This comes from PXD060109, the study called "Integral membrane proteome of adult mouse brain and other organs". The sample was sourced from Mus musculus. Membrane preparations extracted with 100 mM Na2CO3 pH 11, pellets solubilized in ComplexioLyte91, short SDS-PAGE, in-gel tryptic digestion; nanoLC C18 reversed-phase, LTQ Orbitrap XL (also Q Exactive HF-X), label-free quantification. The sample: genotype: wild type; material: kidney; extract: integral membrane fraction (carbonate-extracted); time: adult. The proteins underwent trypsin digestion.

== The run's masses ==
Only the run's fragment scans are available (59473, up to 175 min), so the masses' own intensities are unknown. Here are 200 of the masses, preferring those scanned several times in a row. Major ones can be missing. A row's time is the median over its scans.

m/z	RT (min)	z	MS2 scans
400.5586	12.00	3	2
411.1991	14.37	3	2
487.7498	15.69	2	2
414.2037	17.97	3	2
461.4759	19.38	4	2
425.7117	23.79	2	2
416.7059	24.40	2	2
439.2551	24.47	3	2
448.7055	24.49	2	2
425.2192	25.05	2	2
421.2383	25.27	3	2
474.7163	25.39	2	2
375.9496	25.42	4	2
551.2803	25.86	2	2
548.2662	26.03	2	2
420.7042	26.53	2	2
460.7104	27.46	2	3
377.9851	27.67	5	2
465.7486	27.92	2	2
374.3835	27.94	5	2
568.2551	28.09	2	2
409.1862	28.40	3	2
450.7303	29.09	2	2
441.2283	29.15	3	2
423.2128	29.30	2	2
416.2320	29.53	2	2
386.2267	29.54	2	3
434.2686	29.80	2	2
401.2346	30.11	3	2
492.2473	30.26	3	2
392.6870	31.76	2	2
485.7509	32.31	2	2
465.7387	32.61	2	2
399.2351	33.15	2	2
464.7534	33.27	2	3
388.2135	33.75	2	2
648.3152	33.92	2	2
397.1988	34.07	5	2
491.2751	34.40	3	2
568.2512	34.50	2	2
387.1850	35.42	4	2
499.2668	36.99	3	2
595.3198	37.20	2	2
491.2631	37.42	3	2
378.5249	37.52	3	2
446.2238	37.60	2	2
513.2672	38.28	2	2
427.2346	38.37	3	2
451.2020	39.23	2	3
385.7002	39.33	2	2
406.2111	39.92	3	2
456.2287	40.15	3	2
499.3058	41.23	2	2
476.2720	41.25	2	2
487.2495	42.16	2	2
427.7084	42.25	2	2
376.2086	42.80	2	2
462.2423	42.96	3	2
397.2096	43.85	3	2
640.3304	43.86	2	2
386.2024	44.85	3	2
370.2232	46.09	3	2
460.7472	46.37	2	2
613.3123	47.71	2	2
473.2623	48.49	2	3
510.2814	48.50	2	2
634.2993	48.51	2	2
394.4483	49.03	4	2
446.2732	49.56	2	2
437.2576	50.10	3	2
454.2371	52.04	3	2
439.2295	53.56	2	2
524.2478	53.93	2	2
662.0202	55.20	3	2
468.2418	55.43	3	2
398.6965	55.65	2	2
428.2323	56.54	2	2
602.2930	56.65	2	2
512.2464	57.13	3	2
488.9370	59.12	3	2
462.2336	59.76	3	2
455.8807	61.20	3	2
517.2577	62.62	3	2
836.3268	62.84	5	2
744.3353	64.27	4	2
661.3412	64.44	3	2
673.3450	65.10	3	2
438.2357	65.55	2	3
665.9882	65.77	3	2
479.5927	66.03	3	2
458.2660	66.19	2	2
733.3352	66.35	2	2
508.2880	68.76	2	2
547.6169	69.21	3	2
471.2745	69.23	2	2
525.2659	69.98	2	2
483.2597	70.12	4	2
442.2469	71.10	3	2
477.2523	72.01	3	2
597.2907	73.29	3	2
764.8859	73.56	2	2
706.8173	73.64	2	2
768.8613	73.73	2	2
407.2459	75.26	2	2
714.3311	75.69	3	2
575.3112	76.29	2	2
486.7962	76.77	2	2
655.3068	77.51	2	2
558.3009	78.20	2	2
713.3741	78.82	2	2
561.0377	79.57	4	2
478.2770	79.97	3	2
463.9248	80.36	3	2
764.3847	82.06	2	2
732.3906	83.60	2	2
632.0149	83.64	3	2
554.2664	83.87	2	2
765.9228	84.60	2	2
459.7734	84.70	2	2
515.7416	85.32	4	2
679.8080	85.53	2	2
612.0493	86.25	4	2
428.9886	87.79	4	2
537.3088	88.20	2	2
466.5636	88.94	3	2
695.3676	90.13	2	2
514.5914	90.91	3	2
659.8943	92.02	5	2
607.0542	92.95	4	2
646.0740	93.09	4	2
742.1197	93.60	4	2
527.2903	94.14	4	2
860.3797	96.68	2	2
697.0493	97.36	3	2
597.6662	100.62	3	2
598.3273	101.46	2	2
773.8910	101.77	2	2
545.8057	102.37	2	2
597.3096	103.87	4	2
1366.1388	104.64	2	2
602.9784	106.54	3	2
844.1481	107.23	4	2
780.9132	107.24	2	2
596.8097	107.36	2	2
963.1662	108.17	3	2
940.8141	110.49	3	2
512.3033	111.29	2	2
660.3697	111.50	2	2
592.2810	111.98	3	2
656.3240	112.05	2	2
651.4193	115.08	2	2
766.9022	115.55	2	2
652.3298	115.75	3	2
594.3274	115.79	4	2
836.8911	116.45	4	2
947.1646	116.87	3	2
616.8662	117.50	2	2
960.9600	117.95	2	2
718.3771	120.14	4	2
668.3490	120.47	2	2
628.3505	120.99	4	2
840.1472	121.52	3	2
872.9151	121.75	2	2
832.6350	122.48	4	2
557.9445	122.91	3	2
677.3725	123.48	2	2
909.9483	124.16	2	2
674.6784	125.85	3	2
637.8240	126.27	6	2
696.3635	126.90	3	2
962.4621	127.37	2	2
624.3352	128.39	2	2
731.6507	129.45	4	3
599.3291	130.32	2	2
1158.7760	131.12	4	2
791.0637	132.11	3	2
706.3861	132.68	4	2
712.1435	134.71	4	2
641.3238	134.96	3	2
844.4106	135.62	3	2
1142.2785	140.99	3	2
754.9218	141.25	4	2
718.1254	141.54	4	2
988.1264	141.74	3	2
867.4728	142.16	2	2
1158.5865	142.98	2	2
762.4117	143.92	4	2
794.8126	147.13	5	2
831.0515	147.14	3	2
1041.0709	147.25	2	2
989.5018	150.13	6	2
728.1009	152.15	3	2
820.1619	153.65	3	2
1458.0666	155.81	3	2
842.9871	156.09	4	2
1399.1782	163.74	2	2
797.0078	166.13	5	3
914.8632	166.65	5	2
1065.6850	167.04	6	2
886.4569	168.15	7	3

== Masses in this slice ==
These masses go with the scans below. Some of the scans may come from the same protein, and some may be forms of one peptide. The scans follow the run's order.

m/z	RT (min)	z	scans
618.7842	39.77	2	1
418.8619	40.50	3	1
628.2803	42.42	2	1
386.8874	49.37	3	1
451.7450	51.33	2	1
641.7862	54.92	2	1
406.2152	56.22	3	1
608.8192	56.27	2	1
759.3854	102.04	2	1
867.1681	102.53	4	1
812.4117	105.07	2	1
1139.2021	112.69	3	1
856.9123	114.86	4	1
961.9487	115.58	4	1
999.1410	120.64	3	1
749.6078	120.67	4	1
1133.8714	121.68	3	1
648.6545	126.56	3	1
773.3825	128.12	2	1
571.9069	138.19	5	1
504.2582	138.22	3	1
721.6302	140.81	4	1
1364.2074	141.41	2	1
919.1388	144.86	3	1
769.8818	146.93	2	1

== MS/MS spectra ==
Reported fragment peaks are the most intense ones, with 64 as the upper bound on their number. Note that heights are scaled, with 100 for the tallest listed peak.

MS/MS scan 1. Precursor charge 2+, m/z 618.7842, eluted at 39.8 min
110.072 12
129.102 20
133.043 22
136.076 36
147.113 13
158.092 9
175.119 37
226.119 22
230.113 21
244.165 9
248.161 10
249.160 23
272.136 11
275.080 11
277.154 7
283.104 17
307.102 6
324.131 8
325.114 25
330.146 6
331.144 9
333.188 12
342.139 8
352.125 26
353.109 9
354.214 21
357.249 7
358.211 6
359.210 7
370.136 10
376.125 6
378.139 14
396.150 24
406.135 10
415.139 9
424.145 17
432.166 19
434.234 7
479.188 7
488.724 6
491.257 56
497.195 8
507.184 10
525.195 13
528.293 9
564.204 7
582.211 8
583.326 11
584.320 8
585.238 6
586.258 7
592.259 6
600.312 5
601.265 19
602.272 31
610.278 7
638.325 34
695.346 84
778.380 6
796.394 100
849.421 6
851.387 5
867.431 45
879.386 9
Annotation: 175.119 is y1 | 333.188 is y3 | 434.234 is y4 | 491.257 is y5 | 638.325 is y6 | 695.346 is y7 | 796.394 is y8 | 867.431 is y9 | 283.104 is b3 | 370.136 is b4 | 158.092 is y1-17 | 778.380 is y8-18 | 849.421 is y9-18 | 352.125 is b4-18 | 353.109 is b4-17 | 424.145 is b5-17 | 525.195 is b6-17 | 582.211 is b7-17 | 342.139 is a4 | 230.113 is internal ATG
Match: AD(-18.01)NSATGFGTGTR
Reliability: highly likely
Source protein: Aminopeptidase N (Anpep, P97449)

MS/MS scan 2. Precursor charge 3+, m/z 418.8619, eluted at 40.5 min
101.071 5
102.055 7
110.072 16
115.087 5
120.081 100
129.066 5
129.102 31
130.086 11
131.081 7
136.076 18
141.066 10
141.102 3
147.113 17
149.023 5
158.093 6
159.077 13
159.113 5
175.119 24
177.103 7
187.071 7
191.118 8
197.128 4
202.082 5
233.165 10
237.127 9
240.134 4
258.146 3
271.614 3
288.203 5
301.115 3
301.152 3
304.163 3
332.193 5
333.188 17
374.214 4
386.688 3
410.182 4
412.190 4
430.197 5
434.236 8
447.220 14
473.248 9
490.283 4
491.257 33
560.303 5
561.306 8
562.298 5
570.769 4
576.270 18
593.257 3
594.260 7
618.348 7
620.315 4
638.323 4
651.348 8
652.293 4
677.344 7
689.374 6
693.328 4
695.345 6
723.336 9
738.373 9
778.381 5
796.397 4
Compared with scan 1, the neutral mass is about 18.01 Da heavier. The peaks in common include that scan's y1, y3, y4, y5, y6, y7 and y8. Shifted by that mass: that scan's b3 to 301.115.
Annotation: 175.119 is y1 | 333.188 is y3 | 434.236 is y4 | 491.257 is y5 | 638.323 is y6 | 695.345 is y7 | 796.397 is y8 | 187.071 is b2 | 301.115 is b3 | 158.093 is y1-17 | 473.248 is y5-18 | 237.127 is y5-18^2+ | 620.315 is y6-18 | 778.381 is y8-18 | 159.077 is a2 | 202.082 is internal NS | 120.081 is imm F
Match: ADNSATGFGTGTR
Reliability: almost certain
Source protein: Aminopeptidase N (Anpep, P97449)

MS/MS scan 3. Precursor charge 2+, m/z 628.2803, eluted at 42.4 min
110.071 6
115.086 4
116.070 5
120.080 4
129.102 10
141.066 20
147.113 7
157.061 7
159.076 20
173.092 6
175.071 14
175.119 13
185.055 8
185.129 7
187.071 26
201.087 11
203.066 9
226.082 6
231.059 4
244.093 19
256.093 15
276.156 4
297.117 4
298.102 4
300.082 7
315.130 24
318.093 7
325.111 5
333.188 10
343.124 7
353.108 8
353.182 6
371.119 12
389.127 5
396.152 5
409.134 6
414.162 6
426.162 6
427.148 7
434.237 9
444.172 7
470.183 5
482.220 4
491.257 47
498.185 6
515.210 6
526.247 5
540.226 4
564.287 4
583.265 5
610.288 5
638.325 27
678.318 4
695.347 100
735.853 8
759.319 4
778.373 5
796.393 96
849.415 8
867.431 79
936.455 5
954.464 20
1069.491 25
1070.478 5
Compared with scan 2, this peptide measures about 0.98 Da heavier. Shared peaks include that scan's b2, y1, y3, y4, y5, y6, y7 and y8.
Annotation: 175.119 is y1 | 333.188 is y3 | 434.237 is y4 | 491.257 is y5 | 638.325 is y6 | 695.347 is y7 | 796.393 is y8 | 867.431 is y9 | 954.464 is y10 | 1069.491 is y11 | 187.071 is b2 | 389.127 is b4 | 678.318 is y7-17 | 849.415 is y9-18 | 936.455 is y10-18 | 526.247 is y11-18^2+ | 371.119 is b4-18 | 159.076 is a2 | 173.092 is internal AT | 175.071 is internal N(+0.98)S-28 | 185.055 is internal N(+0.98)S-18 | 203.066 is internal N(+0.98)S | 231.059 is internal DN(+0.98) | 300.082 is internal DN(+0.98)S-18 | 318.093 is internal DN(+0.98)S | 120.080 is imm F
Match: ADN(+0.98)SATGFGTGTR
Reliability: almost certain
Source protein: Aminopeptidase N (Anpep, P97449)

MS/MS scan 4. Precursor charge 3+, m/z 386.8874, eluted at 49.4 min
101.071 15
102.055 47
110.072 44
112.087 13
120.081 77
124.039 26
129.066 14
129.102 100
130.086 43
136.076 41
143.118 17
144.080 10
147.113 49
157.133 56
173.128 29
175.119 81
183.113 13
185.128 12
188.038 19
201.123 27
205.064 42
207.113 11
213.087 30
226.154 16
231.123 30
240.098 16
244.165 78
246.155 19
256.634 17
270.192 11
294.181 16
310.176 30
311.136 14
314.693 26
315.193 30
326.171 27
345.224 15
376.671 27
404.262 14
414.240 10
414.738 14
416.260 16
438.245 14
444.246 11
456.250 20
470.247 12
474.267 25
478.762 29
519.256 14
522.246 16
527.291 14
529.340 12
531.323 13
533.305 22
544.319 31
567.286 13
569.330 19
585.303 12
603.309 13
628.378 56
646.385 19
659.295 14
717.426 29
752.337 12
Annotation: 175.119 is y1 | 404.262 is y3 | 533.305 is y4 | 646.385 is y5 | 717.426 is y6 | 185.128 is b2 | 628.378 is y5-18 | 314.693 is y5-18^2+ | 414.240 is y7-18^2+ | 478.762 is y8-18^2+ | 157.133 is a2 | 101.071 is imm Q | 102.055 is imm E | 112.087 is imm R-17
Match: ALEQALEKTR
Reliability: almost certain
Source protein: Aminopeptidase N (Anpep, P97449)

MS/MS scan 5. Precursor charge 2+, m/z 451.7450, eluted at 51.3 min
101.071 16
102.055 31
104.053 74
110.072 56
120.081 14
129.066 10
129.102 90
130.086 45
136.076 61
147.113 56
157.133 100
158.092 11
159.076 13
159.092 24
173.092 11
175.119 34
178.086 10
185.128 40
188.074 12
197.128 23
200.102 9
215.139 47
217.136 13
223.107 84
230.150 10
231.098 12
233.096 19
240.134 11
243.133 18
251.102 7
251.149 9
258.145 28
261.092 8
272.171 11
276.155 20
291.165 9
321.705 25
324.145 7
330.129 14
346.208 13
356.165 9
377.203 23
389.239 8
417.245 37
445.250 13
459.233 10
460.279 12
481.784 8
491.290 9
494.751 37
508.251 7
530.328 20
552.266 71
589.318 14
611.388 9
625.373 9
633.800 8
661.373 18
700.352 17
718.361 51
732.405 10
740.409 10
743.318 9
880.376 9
Annotation: 147.113 is y1 | 276.155 is y2 | 389.239 is y3 | 460.279 is y4 | 589.318 is y5 | 718.361 is y6 | 185.128 is b2 | 129.102 is y1-18 | 130.086 is y1-17 | 258.145 is y2-18 | 700.352 is y6-18 | 157.133 is a2 | 330.129 is internal EQ(+0.98)A | 102.055 is imm E
Match: ALEQ(+0.98)ALEK
Reliability: almost certain
Source protein: Aminopeptidase N (Anpep, P97449)

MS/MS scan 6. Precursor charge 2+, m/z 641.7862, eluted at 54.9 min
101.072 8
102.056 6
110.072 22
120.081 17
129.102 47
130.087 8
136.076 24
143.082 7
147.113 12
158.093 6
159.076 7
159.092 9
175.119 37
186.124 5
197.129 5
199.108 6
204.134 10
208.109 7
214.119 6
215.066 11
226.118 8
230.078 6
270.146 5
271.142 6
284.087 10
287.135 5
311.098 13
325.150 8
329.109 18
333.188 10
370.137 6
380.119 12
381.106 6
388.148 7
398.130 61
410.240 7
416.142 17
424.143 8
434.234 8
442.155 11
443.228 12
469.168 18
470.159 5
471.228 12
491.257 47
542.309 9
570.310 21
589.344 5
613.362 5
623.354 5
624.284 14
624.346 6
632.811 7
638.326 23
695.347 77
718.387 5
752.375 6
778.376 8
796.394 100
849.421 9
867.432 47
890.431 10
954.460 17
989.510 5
Relative to scan 2, the neutral mass is about 27.99 Da heavier. The peaks in common include scan 2's y1, y3, y4, y5, y6, y7 and y8. Moved by the same mass: that scan's b2 to 215.066, b3 to 329.109.
Annotation: 175.119 is y1 | 333.188 is y3 | 434.234 is y4 | 491.257 is y5 | 638.326 is y6 | 695.347 is y7 | 796.394 is y8 | 867.432 is y9 | 954.460 is y10 | 215.066 is b2 | 329.109 is b3 | 416.142 is b4 | 158.093 is y1-17 | 849.421 is y9-18 | 311.098 is b3-18 | 398.130 is b4-18 | 469.168 is b5-18 | 388.148 is a4 | 159.076 is internal SA | 230.078 is internal DN | 120.081 is imm F
Match: (+27.99)-ADNSATGFGTGTR
Reliability: highly likely
Source protein: Aminopeptidase N (Anpep, P97449)

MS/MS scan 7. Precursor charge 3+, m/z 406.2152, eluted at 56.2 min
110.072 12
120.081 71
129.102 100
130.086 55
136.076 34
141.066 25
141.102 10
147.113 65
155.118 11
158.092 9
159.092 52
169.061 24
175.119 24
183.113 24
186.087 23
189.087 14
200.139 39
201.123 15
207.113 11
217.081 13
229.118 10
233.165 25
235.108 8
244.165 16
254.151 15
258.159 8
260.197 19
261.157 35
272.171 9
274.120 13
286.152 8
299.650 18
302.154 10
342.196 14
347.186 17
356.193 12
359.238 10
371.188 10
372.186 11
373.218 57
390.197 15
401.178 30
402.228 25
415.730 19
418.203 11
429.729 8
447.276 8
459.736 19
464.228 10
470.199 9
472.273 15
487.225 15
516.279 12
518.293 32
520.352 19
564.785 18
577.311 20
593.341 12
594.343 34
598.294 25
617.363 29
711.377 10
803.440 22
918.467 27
Annotation: 147.113 is y1 | 261.157 is y2 | 390.197 is y3 | 518.293 is y4 | 617.363 is y5 | 803.440 is y6 | 402.228 is y6^2+ | 918.467 is y7 | 459.736 is y7^2+ | 516.279 is y8^2+ | 186.087 is b2 | 129.102 is y1-18 | 130.086 is y1-17 | 372.186 is y3-18 | 564.785 is y9-17^2+ | 169.061 is b2-17 | 158.092 is a2 | 401.178 is internal DWV | 159.092 is imm W
Match: ANIDWVKENK
Reliability: almost certain
Source protein: Aminopeptidase N (Anpep, P97449)

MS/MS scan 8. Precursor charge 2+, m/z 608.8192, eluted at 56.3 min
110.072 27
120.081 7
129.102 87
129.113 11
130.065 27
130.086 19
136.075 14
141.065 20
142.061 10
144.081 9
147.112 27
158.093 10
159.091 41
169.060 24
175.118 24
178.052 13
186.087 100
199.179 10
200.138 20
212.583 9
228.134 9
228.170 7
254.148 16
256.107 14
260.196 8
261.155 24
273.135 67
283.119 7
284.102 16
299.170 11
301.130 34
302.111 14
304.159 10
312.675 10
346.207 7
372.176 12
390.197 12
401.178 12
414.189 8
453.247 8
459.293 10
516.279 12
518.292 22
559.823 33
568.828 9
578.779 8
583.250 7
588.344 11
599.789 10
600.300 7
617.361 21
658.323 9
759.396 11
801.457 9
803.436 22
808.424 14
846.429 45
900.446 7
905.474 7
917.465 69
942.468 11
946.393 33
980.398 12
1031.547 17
Same neutral mass as scan 7, at another charge and at about the same time. The peaks in common include scan 7's b2, y1, y2, y3, y4, y5, y6 and y8^2+.
Annotation: 147.112 is y1 | 261.155 is y2 | 390.197 is y3 | 518.292 is y4 | 617.361 is y5 | 803.436 is y6 | 1031.547 is y8 | 516.279 is y8^2+ | 186.087 is b2 | 299.170 is b3 | 129.102 is y1-18 | 130.086 is y1-17 | 900.446 is y7-18 | 169.060 is b2-17 | 583.250 is b5-17 | 158.093 is a2 | 600.300 is parent-17^2+ | 401.178 is internal DWV | 159.091 is imm W
Match: ANIDWVKENK
Reliability: almost certain
Source protein: Aminopeptidase N (Anpep, P97449)
Looks chimeric with: NWASGQDLQAK, 2+, precursor 609.30. Ions: 301.130 is b2 | 346.207 is y3 | 459.293 is y4 | 759.396 is y7 | 846.429 is y8 | 917.465 is y9

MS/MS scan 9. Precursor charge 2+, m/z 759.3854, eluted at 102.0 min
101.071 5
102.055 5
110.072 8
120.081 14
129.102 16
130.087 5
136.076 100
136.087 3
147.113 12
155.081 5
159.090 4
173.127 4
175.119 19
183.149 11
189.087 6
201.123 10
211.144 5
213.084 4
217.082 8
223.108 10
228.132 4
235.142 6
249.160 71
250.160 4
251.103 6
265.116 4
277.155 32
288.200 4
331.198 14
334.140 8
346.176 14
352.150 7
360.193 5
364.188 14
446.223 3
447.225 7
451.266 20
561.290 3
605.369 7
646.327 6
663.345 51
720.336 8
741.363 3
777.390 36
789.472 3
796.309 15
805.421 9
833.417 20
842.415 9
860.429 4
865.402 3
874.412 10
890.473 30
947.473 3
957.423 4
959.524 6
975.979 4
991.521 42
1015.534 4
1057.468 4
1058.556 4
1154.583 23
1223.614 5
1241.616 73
Annotation: 175.119 is y1 | 288.200 is y2 | 451.266 is y3 | 663.345 is y5 | 777.390 is y6 | 890.473 is y7 | 991.521 is y8 | 1154.583 is y9 | 1241.616 is y10 | 277.155 is b2 | 364.188 is b3 | 1223.614 is y10-18 | 346.176 is b3-18 | 249.160 is a2 | 173.127 is internal LS-28 | 201.123 is internal LS | 223.108 is internal SY-28 | 251.103 is internal SY | 334.140 is internal SYT-18 | 352.150 is internal SYT | 136.076 is imm Y
Match: YLSYTLNPDYIR
Reliability: almost certain
Source protein: Aminopeptidase N (Anpep, P97449)

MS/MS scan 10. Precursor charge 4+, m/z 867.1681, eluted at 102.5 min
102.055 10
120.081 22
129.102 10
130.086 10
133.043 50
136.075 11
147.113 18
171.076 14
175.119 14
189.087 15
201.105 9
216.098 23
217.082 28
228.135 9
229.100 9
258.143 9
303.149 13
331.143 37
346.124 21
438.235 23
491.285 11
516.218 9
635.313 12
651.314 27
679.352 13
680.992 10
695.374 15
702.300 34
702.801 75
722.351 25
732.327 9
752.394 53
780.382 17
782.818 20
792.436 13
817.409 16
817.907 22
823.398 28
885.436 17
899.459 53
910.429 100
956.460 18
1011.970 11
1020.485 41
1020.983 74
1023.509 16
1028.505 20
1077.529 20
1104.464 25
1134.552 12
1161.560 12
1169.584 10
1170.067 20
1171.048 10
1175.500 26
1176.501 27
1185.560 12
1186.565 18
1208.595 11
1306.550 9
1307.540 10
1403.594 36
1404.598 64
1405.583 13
Annotation: 147.113 is y1 | 491.285 is y5 | 651.314 is y6 | 722.351 is y7 | 823.398 is y8 | 910.429 is y9 | 1023.509 is y10 | 1208.595 is y12 | 216.098 is b2 | 516.218 is b4 | 885.436 is b7 | 1186.565 is b19^2+ | 129.102 is y1-18 | 130.086 is y1-17 | 1077.529 is y11-17 | 1134.552 is y20-18^2+ | 1185.560 is y21-17^2+ | 258.143 is internal SGL | 102.055 is imm E | 133.043 is imm C(cam) | 136.075 is imm Y
Match: TNNWVNRPPTLMEQYNE(+57.02)INAISTAC(+57.02)SSGLK
Reliability: less likely
Competing matches: TNNWVNRPPTLME(+57.02)QYNEINAISTAC(+57.02)SSGLK [less likely]; TNNWVNRPPTLM(+57.02)EQYNEINAISTAC(+57.02)SSGLK [less likely]
Source protein: Aminopeptidase N (Anpep, P97449), if the peptide is right

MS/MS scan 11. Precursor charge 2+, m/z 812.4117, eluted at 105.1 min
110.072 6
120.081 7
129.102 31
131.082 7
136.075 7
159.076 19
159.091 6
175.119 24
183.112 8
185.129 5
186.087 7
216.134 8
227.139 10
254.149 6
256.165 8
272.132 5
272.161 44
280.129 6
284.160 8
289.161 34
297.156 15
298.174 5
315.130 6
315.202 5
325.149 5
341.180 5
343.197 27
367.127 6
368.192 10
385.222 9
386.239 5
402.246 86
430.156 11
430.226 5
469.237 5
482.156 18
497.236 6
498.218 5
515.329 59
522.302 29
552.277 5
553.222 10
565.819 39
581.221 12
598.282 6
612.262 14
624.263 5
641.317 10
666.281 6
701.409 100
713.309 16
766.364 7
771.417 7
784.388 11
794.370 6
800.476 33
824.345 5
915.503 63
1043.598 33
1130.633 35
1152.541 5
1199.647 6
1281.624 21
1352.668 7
Annotation: 175.119 is y1 | 289.161 is y2 | 402.246 is y3 | 515.329 is y4 | 701.409 is y5 | 800.476 is y6 | 915.503 is y7 | 1043.598 is y8 | 522.302 is y8^2+ | 1130.633 is y9 | 565.819 is y9^2+ | 1281.624 is y10 | 641.317 is y10^2+ | 1352.668 is y11 | 159.076 is b2 | 272.161 is b3 | 343.197 is b4 | 581.221 is b6 | 824.345 is b8 | 272.132 is y2-17 | 385.222 is y3-17 | 254.149 is b3-18 | 131.082 is a2 | 315.202 is a4 | 185.129 is internal AL | 216.134 is internal SK | 256.165 is internal ALA | 367.127 is internal C(+47.98)SK | 430.226 is internal SKDV | 482.156 is internal C(+47.98)SKD | 159.091 is imm W
Match: SALAC(+47.98)SKDVWILNR
Reliability: highly likely
Source protein: Aminopeptidase N (Anpep, P97449)

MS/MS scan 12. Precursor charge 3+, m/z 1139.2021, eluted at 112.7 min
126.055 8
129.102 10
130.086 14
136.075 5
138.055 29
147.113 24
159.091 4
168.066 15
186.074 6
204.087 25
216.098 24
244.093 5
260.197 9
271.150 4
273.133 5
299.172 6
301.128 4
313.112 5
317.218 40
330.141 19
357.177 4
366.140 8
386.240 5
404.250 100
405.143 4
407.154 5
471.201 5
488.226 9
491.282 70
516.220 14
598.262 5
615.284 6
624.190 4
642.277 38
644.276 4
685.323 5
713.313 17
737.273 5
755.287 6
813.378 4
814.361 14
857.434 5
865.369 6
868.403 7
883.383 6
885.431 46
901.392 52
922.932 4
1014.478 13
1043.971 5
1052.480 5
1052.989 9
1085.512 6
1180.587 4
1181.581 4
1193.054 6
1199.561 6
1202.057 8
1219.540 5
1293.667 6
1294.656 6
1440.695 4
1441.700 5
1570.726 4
Annotation: 147.113 is y1 | 260.197 is y2 | 317.218 is y3 | 404.250 is y4 | 491.282 is y5 | 642.277 is y6 | 713.313 is y7 | 814.361 is y8 | 901.392 is y9 | 1014.478 is y10 | 1085.512 is y11 | 1199.561 is y12 | 216.098 is b2 | 330.141 is b3 | 516.220 is b4 | 615.284 is b5 | 885.431 is b7 | 1180.587 is b10 | 1293.667 is b11 | 1440.695 is b12 | 1052.480 is b17^2+ | 129.102 is y1-18 | 130.086 is y1-17 | 386.240 is y4-18 | 883.383 is y9-18 | 313.112 is b3-17 | 598.262 is b5-17 | 868.403 is b7-17 | 1043.971 is b17-17^2+ | 1193.054 is b20-17^2+ | 488.226 is a4 | 857.434 is a7 | 244.093 is internal NE | 271.150 is internal NR | 273.133 is internal NW-28 | 299.172 is internal INA | 301.128 is internal NW | 357.177 is internal NEI | 405.143 is internal M(+15.99)EQ | 407.154 is internal YNE | 685.323 is internal PPTLM(+15.99)E | 136.075 is imm Y | 159.091 is imm W | 1052.989 is b17^2+ 13C | 1181.581 is b10 13C | 1441.700 is b12 13C
Match: TNNWVNRPPTLM(+15.99)EQYNEINAISTAC(+47.98)SSGLK
Reliability: highly likely
Source protein: Aminopeptidase N (Anpep, P97449)

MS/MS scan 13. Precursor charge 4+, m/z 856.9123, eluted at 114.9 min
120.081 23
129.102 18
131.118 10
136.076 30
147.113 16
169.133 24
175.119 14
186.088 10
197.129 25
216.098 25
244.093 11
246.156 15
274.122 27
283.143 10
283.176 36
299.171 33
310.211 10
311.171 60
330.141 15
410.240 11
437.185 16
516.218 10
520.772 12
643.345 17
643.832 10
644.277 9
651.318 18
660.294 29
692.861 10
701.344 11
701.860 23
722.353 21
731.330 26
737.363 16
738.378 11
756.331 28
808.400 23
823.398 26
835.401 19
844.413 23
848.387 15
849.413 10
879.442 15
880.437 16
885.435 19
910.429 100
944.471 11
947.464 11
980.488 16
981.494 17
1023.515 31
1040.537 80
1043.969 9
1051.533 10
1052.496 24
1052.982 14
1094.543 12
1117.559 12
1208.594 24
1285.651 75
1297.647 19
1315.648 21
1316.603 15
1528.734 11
Compared with scan 12, this peptide measures about 9.04 Da heavier. Shared peaks include scan 12's b2, b3, b4, b7, b17^2+ and y1. Shifted by that mass: that scan's y6 to 651.318, y7 to 722.353, y8 to 823.398, y9 to 910.429, y10 to 1023.515.
Annotation: 147.113 is y1 | 651.318 is y6 | 722.353 is y7 | 823.398 is y8 | 910.429 is y9 | 1023.515 is y10 | 1094.543 is y11 | 1208.594 is y12 | 216.098 is b2 | 330.141 is b3 | 516.218 is b4 | 885.435 is b7 | 849.413 is b14^2+ | 1052.496 is b17^2+ | 129.102 is y1-18 | 1043.969 is b17-17^2+ | 299.171 is internal INA | 136.076 is imm Y
Match: TNNWVNRPPTLM(+15.99)EQYNEINAISTAC(+57.02)SSGLK
Reliability: highly likely
Source protein: Aminopeptidase N (Anpep, P97449)

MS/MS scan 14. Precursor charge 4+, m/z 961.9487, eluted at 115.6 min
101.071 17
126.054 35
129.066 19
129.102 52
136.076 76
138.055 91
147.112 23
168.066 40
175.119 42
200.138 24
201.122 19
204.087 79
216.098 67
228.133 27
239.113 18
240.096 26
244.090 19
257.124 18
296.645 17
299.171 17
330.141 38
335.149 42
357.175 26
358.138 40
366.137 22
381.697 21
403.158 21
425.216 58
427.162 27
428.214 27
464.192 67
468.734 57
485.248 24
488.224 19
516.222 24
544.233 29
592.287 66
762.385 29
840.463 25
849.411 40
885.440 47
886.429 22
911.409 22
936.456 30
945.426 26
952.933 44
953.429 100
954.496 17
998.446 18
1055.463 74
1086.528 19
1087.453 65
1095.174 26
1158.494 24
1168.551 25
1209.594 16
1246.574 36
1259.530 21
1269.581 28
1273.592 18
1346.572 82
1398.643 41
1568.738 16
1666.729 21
Annotation: 175.119 is y1 | 335.149 is y2 | 464.192 is y3 | 592.287 is y4 | 296.645 is y4^2+ | 762.385 is y6 | 381.697 is y6^2+ | 849.411 is y7 | 425.216 is y7^2+ | 936.456 is y8 | 468.734 is y8^2+ | 1087.453 is y9 | 544.233 is y9^2+ | 1158.494 is y10 | 1259.530 is y11 | 1346.572 is y12 | 216.098 is b2 | 330.141 is b3 | 516.222 is b4 | 885.440 is b7 | 488.224 is a4 | 200.138 is internal IN-28 | 201.122 is internal IS | 228.133 is internal IN | 299.171 is internal INA | 357.175 is internal NEI | 428.214 is internal EINA | 101.071 is imm Q | 136.076 is imm Y
Match: TNNWVNRPPTLMEQYNEINAISTAC(+47.98)SSGLKEC(+57.02)R
Reliability: about even
Source protein: Aminopeptidase N (Anpep, P97449), if the peptide is right

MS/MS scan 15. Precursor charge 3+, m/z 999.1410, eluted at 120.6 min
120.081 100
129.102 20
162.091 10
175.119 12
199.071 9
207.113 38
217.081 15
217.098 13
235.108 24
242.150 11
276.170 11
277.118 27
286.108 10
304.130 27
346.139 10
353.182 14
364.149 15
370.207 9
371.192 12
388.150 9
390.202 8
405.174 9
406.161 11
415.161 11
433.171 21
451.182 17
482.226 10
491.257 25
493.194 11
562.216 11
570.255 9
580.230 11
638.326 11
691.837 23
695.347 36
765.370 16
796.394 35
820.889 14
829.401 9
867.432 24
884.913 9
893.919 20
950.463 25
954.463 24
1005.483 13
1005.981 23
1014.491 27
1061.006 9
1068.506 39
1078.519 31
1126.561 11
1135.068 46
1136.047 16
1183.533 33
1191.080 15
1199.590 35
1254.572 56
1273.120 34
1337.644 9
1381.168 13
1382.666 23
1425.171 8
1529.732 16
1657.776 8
Relative to scan 2, this peptide measures about 1740.84 Da heavier. Recurring here: that scan's y1, y5, y6, y7 and y8.
Annotation: 175.119 is y1 | 276.170 is y2 | 491.257 is y5 | 638.326 is y6 | 695.347 is y7 | 796.394 is y8 | 867.432 is y9 | 954.463 is y10 | 1068.506 is y11 | 1183.533 is y12 | 1254.572 is y13 | 1382.666 is y14 | 691.837 is y14^2+ | 1529.732 is y15 | 765.370 is y15^2+ | 829.401 is y16^2+ | 893.919 is y17^2+ | 950.463 is y18^2+ | 1014.491 is y19^2+ | 1078.519 is y20^2+ | 1135.068 is y21^2+ | 1199.590 is y22^2+ | 1273.120 is y23^2+ | 1337.644 is y24^2+ | 1381.168 is y25^2+ | 235.108 is b2 | 451.182 is b4 | 820.889 is y16-17^2+ | 884.913 is y17-18^2+ | 1005.483 is y19-18^2+ | 1005.981 is y19-17^2+ | 1126.561 is y21-17^2+ | 1191.080 is y22-17^2+ | 217.098 is b2-18 | 304.130 is b3-18 | 433.171 is b4-18 | 207.113 is a2 | 199.071 is internal SE-18 | 217.081 is internal SE | 242.150 is internal LQ | 277.118 is internal EF | 346.139 is internal SEF-18 | 353.182 is internal ELQ-18 | 364.149 is internal SEF | 370.207 is internal LQQ | 371.192 is internal ELQ | 388.150 is internal ADNS | 390.202 is internal FEL | 405.174 is internal EQF | 406.161 is internal EFE | 493.194 is internal SEFE | 120.081 is imm F
Match: FSSEFELQQLEQFKADNSATGFGTGTR
Reliability: almost certain
Source protein: Aminopeptidase N (Anpep, P97449)

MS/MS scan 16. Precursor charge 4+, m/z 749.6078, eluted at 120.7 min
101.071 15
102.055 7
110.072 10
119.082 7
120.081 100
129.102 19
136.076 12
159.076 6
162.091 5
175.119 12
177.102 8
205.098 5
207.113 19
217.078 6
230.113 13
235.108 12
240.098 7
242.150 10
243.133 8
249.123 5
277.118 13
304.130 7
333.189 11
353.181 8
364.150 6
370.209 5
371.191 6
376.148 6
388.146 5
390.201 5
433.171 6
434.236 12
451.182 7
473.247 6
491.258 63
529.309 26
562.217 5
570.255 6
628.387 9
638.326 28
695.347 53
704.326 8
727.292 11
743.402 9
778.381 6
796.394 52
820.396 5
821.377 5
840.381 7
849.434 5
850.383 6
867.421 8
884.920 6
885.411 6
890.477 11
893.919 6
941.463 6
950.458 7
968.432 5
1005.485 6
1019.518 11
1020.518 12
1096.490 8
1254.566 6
Same neutral mass as scan 15, in a different charge state and at about the same time. Recurring here: that scan's y5, y6, y7, y8, y9, y13, y17^2+ and y18^2+.
Annotation: 175.119 is y1 | 333.189 is y3 | 434.236 is y4 | 491.258 is y5 | 638.326 is y6 | 695.347 is y7 | 796.394 is y8 | 867.421 is y9 | 1254.566 is y13 | 893.919 is y17^2+ | 950.458 is y18^2+ | 235.108 is b2 | 451.182 is b4 | 727.292 is b6 | 840.381 is b7 | 968.432 is b8 | 1096.490 is b9 | 473.247 is y5-18 | 778.381 is y8-18 | 820.396 is y16-18^2+ | 884.920 is y17-18^2+ | 885.411 is y17-17^2+ | 941.463 is y18-18^2+ | 1005.485 is y19-18^2+ | 304.130 is b3-18 | 433.171 is b4-18 | 207.113 is a2 | 159.076 is internal SA | 177.102 is internal GF-28 | 205.098 is internal GF | 230.113 is internal ATG | 242.150 is internal LQ | 243.133 is internal EL | 249.123 is internal EF-28 | 277.118 is internal EF | 353.181 is internal ELQ-18 | 364.150 is internal SEF | 370.209 is internal LQQ | 371.191 is internal ELQ | 388.146 is internal ADNS | 390.201 is internal FEL | 101.071 is imm Q | 102.055 is imm E | 120.081 is imm F
Match: FSSEFELQQLEQFKADNSATGFGTGTR
Reliability: almost certain
Source protein: Aminopeptidase N (Anpep, P97449)

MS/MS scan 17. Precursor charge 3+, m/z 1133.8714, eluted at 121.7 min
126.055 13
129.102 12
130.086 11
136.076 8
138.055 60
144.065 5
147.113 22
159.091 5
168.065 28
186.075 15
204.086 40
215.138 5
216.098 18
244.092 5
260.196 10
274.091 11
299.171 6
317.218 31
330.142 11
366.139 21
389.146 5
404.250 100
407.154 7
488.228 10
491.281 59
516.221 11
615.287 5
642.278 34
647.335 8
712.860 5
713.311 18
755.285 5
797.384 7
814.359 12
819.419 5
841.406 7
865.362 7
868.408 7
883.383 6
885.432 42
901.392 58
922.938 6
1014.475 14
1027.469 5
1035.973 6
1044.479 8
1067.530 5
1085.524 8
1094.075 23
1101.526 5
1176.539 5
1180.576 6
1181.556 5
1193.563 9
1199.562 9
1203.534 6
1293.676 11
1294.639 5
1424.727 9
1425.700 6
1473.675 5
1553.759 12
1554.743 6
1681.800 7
Compared with scan 12, the neutral mass is about 15.99 Da lighter. The peaks in common include scan 12's y5, y6, y7, y8, y9, y10, y11 and y12. Moved by the same mass, divided by the ion's charge: that scan's b12 to 1424.727, b17^2+ to 1044.479.
Annotation: 147.113 is y1 | 260.196 is y2 | 317.218 is y3 | 404.250 is y4 | 491.281 is y5 | 642.278 is y6 | 713.311 is y7 | 814.359 is y8 | 901.392 is y9 | 1014.475 is y10 | 1085.524 is y11 | 1199.562 is y12 | 216.098 is b2 | 330.142 is b3 | 516.221 is b4 | 615.287 is b5 | 885.432 is b7 | 1180.576 is b10 | 1293.676 is b11 | 647.335 is b11^2+ | 1424.727 is b12 | 712.860 is b12^2+ | 1553.759 is b13 | 1681.800 is b14 | 841.406 is b14^2+ | 922.938 is b15^2+ | 1044.479 is b17^2+ | 1193.563 is b20^2+ | 129.102 is y1-18 | 130.086 is y1-17 | 883.383 is y9-18 | 1181.556 is y12-18 | 1294.639 is y13-18 | 868.408 is b7-17 | 1035.973 is b17-17^2+ | 488.228 is a4 | 215.138 is internal TL | 244.092 is internal NE | 299.171 is internal INA | 389.146 is internal MEQ | 407.154 is internal YNE | 136.076 is imm Y | 159.091 is imm W
Match: TNNWVNRPPTLMEQYNEINAISTAC(+47.98)SSGLK
Reliability: highly likely
Source protein: Aminopeptidase N (Anpep, P97449)

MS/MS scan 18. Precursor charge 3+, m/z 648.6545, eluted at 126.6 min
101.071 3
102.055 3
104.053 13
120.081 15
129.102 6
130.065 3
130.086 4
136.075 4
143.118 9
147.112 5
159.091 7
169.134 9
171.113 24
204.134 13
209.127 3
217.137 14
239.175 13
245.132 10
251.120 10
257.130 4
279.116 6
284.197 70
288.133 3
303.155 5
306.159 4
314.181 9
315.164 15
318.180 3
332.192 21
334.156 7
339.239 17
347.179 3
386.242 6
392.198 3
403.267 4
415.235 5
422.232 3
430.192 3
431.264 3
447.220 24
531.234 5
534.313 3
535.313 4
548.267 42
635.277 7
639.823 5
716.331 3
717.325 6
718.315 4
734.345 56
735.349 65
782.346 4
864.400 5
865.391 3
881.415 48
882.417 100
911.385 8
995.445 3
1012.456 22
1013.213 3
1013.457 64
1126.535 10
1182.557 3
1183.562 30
Annotation: no assignments
Match: none found

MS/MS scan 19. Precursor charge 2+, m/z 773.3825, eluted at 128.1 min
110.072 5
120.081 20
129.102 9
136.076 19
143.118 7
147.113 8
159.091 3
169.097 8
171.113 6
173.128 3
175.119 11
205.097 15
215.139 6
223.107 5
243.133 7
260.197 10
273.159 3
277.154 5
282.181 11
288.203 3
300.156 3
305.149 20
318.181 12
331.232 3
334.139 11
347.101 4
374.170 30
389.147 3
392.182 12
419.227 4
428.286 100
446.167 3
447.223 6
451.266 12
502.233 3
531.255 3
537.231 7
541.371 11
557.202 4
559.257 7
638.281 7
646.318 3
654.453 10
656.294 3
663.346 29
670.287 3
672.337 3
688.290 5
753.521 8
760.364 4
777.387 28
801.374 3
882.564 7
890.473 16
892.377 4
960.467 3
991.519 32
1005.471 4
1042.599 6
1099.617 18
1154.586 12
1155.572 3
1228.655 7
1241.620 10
Relative to scan 9, the neutral mass is about 27.99 Da heavier. The peaks in common include that scan's y2, y3, y5, y6, y7, y8, y9 and y10. Shifted by that mass: scan 9's b2 to 305.149, b3 to 392.182.
Annotation: 175.119 is y1 | 288.203 is y2 | 451.266 is y3 | 663.346 is y5 | 777.387 is y6 | 890.473 is y7 | 991.519 is y8 | 1154.586 is y9 | 1241.620 is y10 | 305.149 is b2 | 392.182 is b3 | 656.294 is b5 | 646.318 is y5-17 | 760.364 is y6-17 | 374.170 is b3-18 | 537.231 is b4-18 | 638.281 is b5-18 | 277.154 is a2 | 215.139 is internal TL | 136.076 is imm Y
Match: (+27.99)-YLSYTLNPDYIR
Reliability: highly likely
Source protein: Aminopeptidase N (Anpep, P97449)

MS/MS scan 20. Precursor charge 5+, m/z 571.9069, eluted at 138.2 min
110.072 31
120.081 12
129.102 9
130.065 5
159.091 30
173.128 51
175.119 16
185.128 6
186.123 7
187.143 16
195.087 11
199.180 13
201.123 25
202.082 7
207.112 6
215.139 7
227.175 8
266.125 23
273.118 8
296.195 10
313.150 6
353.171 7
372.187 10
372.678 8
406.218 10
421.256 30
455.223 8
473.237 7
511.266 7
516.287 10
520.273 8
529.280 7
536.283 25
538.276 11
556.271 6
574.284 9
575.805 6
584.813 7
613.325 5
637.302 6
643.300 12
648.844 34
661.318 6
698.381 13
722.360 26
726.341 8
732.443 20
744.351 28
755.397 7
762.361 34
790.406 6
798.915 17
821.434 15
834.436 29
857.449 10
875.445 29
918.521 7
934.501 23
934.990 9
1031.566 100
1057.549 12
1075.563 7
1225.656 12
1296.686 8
Annotation: 175.119 is y1 | 421.256 is y3 | 536.283 is y4 | 722.360 is y5 | 821.434 is y6 | 1031.566 is y8 | 516.287 is y8^2+ | 584.813 is y9^2+ | 1225.656 is y10 | 613.325 is y10^2+ | 1296.686 is y11 | 648.844 is y11^2+ | 698.381 is y12^2+ | 755.397 is y13^2+ | 798.915 is y14^2+ | 834.436 is y15^2+ | 372.187 is b3 | 473.237 is b4 | 574.284 is b5 | 661.318 is b6 | 762.361 is b7 | 875.445 is b8 | 1075.563 is b10 | 353.171 is y5-17^2+ | 575.805 is y9-18^2+ | 790.406 is y14-17^2+ | 120.081 is b2-18^2+ | 455.223 is b4-18 | 556.271 is b5-18 | 643.300 is b6-18 | 744.351 is b7-18 | 372.678 is b7-18^2+ | 1057.549 is b10-18 | 529.280 is b10-18^2+ | 173.128 is internal IS-28 | 185.128 is internal IA | 187.143 is internal TI-28 | 195.087 is internal GH | 199.180 is internal II-28 | 201.123 is internal IS | 202.082 is internal SN | 215.139 is internal TI | 227.175 is internal II | 266.125 is internal AGH | 273.118 is internal ASN | 110.072 is imm H | 159.091 is imm W
Match: KQDTTSTIISIASNVAGHPLVWDFVR
Reliability: almost certain
Source protein: Aminopeptidase N (Anpep, P97449)

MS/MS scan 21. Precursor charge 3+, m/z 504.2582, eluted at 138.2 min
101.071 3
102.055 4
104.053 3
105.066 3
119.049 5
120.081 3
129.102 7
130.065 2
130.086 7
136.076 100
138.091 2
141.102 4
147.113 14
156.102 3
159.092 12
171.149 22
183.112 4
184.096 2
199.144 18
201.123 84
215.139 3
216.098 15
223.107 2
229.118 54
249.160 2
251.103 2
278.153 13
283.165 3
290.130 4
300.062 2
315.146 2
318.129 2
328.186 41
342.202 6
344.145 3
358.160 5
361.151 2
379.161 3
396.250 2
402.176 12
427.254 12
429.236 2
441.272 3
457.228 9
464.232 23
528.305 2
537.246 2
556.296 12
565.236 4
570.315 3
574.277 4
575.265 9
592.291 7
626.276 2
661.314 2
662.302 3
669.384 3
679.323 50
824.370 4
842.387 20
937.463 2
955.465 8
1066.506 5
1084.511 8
Annotation: 147.113 is y1 | 278.153 is y2 | 464.232 is y3 | 592.291 is y4 | 679.323 is y5 | 842.387 is y6 | 955.465 is y7 | 1084.511 is y8 | 229.118 is b2 | 328.186 is b3 | 427.254 is b4 | 556.296 is b5 | 669.384 is b6 | 129.102 is y1-18 | 130.086 is y1-17 | 574.277 is y4-18 | 575.265 is y4-17 | 661.314 is y5-18 | 662.302 is y5-17 | 824.370 is y6-18 | 937.463 is y7-18 | 1066.506 is y8-18 | 201.123 is a2 | 528.305 is a5 | 171.149 is internal VV-28 | 199.144 is internal VV | 216.098 is internal SQ | 223.107 is internal YS-28 | 251.103 is internal YS | 290.130 is internal WM-28 | 315.146 is internal QW | 318.129 is internal WM | 342.202 is internal VEL | 361.151 is internal YSQ-18 | 379.161 is internal YSQ | 402.176 is internal SQW | 441.272 is internal LVVE | 565.236 is internal YSQW | 101.071 is imm Q | 102.055 is imm E | 104.053 is imm M | 136.076 is imm Y | 159.092 is imm W
Match: DLVVELYSQWMK
Reliability: almost certain
Source protein: Aminopeptidase N (Anpep, P97449)

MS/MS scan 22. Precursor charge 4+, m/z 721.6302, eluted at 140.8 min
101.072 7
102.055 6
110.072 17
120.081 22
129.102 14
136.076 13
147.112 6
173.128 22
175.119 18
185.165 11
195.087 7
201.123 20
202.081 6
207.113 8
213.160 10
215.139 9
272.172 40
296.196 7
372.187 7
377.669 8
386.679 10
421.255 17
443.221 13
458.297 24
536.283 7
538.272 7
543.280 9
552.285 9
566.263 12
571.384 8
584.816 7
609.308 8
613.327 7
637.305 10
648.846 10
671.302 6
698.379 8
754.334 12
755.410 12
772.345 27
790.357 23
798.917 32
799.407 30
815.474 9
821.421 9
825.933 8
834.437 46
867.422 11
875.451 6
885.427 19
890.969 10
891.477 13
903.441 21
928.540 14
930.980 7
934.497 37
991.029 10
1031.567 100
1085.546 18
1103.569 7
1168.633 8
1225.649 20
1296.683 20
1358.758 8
Annotation: 175.119 is y1 | 421.255 is y3 | 536.283 is y4 | 821.421 is y6 | 1031.567 is y8 | 1168.633 is y9 | 584.816 is y9^2+ | 1225.649 is y10 | 613.327 is y10^2+ | 1296.683 is y11 | 648.846 is y11^2+ | 698.379 is y12^2+ | 798.917 is y14^2+ | 834.437 is y15^2+ | 890.969 is y16^2+ | 991.029 is y18^2+ | 372.187 is b3 | 790.357 is b7 | 903.441 is b8 | 552.285 is b10^2+ | 120.081 is b2-18^2+ | 671.302 is b6-18 | 772.345 is b7-18 | 386.679 is b7-18^2+ | 885.427 is b8-18 | 443.221 is b8-18^2+ | 1085.546 is b10-18 | 543.280 is b10-18^2+ | 875.451 is a8 | 173.128 is internal IS-28 | 185.165 is internal LV-28 | 195.087 is internal GH | 201.123 is internal IS | 202.081 is internal SN | 213.160 is internal LV | 215.139 is internal TI | 101.072 is imm Q | 110.072 is imm H | 891.477 is y16^2+ 13C
Match: KQDTTS(+27.99)TIISIASNVAGHPLVWDFVR
Reliability: less likely
Competing matches: KQDT(+27.99)TSTIISIASNVAGHPLVWDFVR [less likely]; KQDTT(+27.99)STIISIASNVAGHPLVWDFVR [less likely]; (+27.99)-KQDTTSTIISIASNVAGHPLVWDFVR [less likely]
Source protein: Aminopeptidase N (Anpep, P97449), if the peptide is right

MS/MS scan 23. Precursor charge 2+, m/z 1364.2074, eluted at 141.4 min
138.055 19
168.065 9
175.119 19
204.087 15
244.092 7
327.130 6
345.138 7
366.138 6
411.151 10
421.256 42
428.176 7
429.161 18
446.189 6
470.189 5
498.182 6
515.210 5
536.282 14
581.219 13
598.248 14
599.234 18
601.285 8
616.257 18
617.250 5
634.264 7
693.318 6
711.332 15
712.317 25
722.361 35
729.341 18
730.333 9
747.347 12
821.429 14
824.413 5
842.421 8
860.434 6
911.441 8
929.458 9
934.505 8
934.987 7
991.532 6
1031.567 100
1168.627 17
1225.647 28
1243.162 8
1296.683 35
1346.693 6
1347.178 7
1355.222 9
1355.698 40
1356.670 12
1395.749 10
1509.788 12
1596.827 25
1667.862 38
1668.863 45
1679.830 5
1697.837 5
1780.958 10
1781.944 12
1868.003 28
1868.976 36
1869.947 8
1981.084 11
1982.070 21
Compared with scan 20, this peptide measures about 128.10 Da lighter. The peaks in common include scan 20's y1, y3, y4, y5, y6, y8, y10 and y11. Shifted by that mass: that scan's b3 to 244.092 (b2 here), b4 to 345.138 (b3 here), b5 to 446.189 (b4 here), b7 to 634.264 (b6 here), b8 to 747.347 (b7 here).
Annotation: 175.119 is y1 | 421.256 is y3 | 536.282 is y4 | 722.361 is y5 | 821.429 is y6 | 934.505 is y7 | 1031.567 is y8 | 1168.627 is y9 | 1225.647 is y10 | 1296.683 is y11 | 1395.749 is y12 | 1509.788 is y13 | 1596.827 is y14 | 1667.862 is y15 | 1780.958 is y16 | 244.092 is b2 | 345.138 is b3 | 446.189 is b4 | 634.264 is b6 | 747.347 is b7 | 860.434 is b8 | 327.130 is b3-18 | 428.176 is b4-18 | 429.161 is b4-17 | 515.210 is b5-18 | 616.257 is b6-18 | 729.341 is b7-18 | 842.421 is b8-18 | 929.458 is b9-18 | 1679.830 is b17-17 | 1355.698 is parent-17^2+ | 1668.863 is y15 13C
Match: QDTTSTIISIASNVAGHPLVWDFVR
Reliability: almost certain
Source protein: Aminopeptidase N (Anpep, P97449)

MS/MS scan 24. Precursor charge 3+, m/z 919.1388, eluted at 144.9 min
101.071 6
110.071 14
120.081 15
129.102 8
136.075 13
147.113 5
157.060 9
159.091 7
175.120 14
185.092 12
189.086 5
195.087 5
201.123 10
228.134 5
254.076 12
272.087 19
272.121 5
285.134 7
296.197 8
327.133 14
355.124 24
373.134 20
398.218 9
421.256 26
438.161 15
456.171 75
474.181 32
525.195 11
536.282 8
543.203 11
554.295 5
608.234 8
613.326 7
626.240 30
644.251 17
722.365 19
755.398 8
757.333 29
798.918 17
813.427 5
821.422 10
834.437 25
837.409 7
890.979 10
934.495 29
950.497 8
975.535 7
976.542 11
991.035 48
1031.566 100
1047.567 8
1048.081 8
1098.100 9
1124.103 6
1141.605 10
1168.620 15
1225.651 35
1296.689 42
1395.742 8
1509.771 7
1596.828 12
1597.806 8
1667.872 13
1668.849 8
Against scan 23, the neutral mass is about 27.99 Da heavier. Shared peaks include scan 23's y8, y9, y10, y11, y12, y13, y14 and y15. Moved by the same mass: scan 23's b2 to 272.087, b3 to 373.134, b4 to 474.181.
Annotation: 175.120 is y1 | 421.256 is y3 | 536.282 is y4 | 722.365 is y5 | 821.422 is y6 | 1031.566 is y8 | 1168.620 is y9 | 1225.651 is y10 | 613.326 is y10^2+ | 1296.689 is y11 | 1395.742 is y12 | 1509.771 is y13 | 755.398 is y13^2+ | 1596.828 is y14 | 798.918 is y14^2+ | 1667.872 is y15 | 834.437 is y15^2+ | 890.979 is y16^2+ | 934.495 is y17^2+ | 991.035 is y18^2+ | 1047.567 is y19^2+ | 1098.100 is y20^2+ | 1141.605 is y21^2+ | 157.060 is b1 | 272.087 is b2 | 373.134 is b3 | 474.181 is b4 | 254.076 is b2-18 | 355.124 is b3-18 | 456.171 is b4-18 | 543.203 is b5-18 | 644.251 is b6-18 | 757.333 is b7-18 | 189.086 is internal TS | 195.087 is internal GH | 201.123 is internal IS | 228.134 is internal VAG | 101.071 is imm Q | 110.071 is imm H | 120.081 is imm F | 159.091 is imm W
Match: (+27.99)-QDTTSTIISIASNVAGHPLVWDFVR
Reliability: highly likely
Source protein: Aminopeptidase N (Anpep, P97449)

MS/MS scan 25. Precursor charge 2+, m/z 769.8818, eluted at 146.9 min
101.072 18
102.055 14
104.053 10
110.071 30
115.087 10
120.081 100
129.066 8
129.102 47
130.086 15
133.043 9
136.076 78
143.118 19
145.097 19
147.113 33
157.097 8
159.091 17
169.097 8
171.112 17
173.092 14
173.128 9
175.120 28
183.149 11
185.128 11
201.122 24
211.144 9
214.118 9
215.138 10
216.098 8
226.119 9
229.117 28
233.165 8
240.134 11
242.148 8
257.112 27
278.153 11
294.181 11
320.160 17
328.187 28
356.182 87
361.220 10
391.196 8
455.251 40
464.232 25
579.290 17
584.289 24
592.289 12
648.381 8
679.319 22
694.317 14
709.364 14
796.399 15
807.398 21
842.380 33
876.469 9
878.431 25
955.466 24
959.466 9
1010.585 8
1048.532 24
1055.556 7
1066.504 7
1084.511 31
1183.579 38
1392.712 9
Against scan 21, the neutral mass is about 28.00 Da heavier. The peaks in common include scan 21's y1, y2, y3, y4, y5, y6, y7 and y8. Shifted by that mass: that scan's b2 to 257.112, b3 to 356.182, b4 to 455.251, b5 to 584.289.
Annotation: 147.113 is y1 | 278.153 is y2 | 464.232 is y3 | 592.289 is y4 | 679.319 is y5 | 842.380 is y6 | 955.466 is y7 | 1084.511 is y8 | 1183.579 is y9 | 257.112 is b2 | 356.182 is b3 | 455.251 is b4 | 584.289 is b5 | 129.102 is y1-18 | 130.086 is y1-17 | 1066.504 is y8-18 | 229.117 is a2 | 328.187 is a3 | 216.098 is internal SQ | 101.072 is imm Q | 102.055 is imm E | 104.053 is imm M | 136.076 is imm Y | 159.091 is imm W
Match: (+27.99)-DLVVELYSQWMK
Reliability: highly likely
Source protein: Aminopeptidase N (Anpep, P97449)

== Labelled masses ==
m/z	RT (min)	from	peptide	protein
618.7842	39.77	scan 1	AD(-18.01)NSATGFGTGTR	Anpep
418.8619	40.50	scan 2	ADNSATGFGTGTR	Anpep
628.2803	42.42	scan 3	ADN(+0.98)SATGFGTGTR	Anpep
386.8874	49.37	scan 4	ALEQALEKTR	Anpep
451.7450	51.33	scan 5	ALEQ(+0.98)ALEK	Anpep
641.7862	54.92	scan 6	(+27.99)-ADNSATGFGTGTR	Anpep
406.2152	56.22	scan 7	ANIDWVKENK	Anpep
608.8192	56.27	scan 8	ANIDWVKENK	Anpep
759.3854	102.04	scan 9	YLSYTLNPDYIR	Anpep
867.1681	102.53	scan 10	TNNWVNRPPTLMEQYNE(+57.02)INAISTAC(+57.02)SSGLK (only a guess)	Anpep, if the peptide is right
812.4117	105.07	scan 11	SALAC(+47.98)SKDVWILNR	Anpep
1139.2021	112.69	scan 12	TNNWVNRPPTLM(+15.99)EQYNEINAISTAC(+47.98)SSGLK	Anpep
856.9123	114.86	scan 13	TNNWVNRPPTLM(+15.99)EQYNEINAISTAC(+57.02)SSGLK	Anpep
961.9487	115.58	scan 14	TNNWVNRPPTLMEQYNEINAISTAC(+47.98)SSGLKEC(+57.02)R (only a guess)	Anpep, if the peptide is right
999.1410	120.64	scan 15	FSSEFELQQLEQFKADNSATGFGTGTR	Anpep
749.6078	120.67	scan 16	FSSEFELQQLEQFKADNSATGFGTGTR	Anpep
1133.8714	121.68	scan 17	TNNWVNRPPTLMEQYNEINAISTAC(+47.98)SSGLK	Anpep
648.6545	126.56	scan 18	not assigned	-
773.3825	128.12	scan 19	(+27.99)-YLSYTLNPDYIR	Anpep
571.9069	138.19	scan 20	KQDTTSTIISIASNVAGHPLVWDFVR	Anpep
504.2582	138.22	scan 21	DLVVELYSQWMK	Anpep
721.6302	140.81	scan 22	KQDTTS(+27.99)TIISIASNVAGHPLVWDFVR (only a guess)	Anpep, if the peptide is right
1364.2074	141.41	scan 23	QDTTSTIISIASNVAGHPLVWDFVR	Anpep
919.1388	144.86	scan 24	(+27.99)-QDTTSTIISIASNVAGHPLVWDFVR	Anpep
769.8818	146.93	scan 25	(+27.99)-DLVVELYSQWMK	Anpep

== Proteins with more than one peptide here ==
- Scans 1, 2, 3, 4, 5, 6, 7, 8, 9, 11, 12, 13, 15, 16, 17, 19, 20, 21, 23, 24 and 25: 11 peptides of Aminopeptidase N (Anpep, P97449). These scans cover residues 736-765, 769-780, 829-880 and 908-954 of its 966 residues. Scans 10, 14 and 22 may belong here too.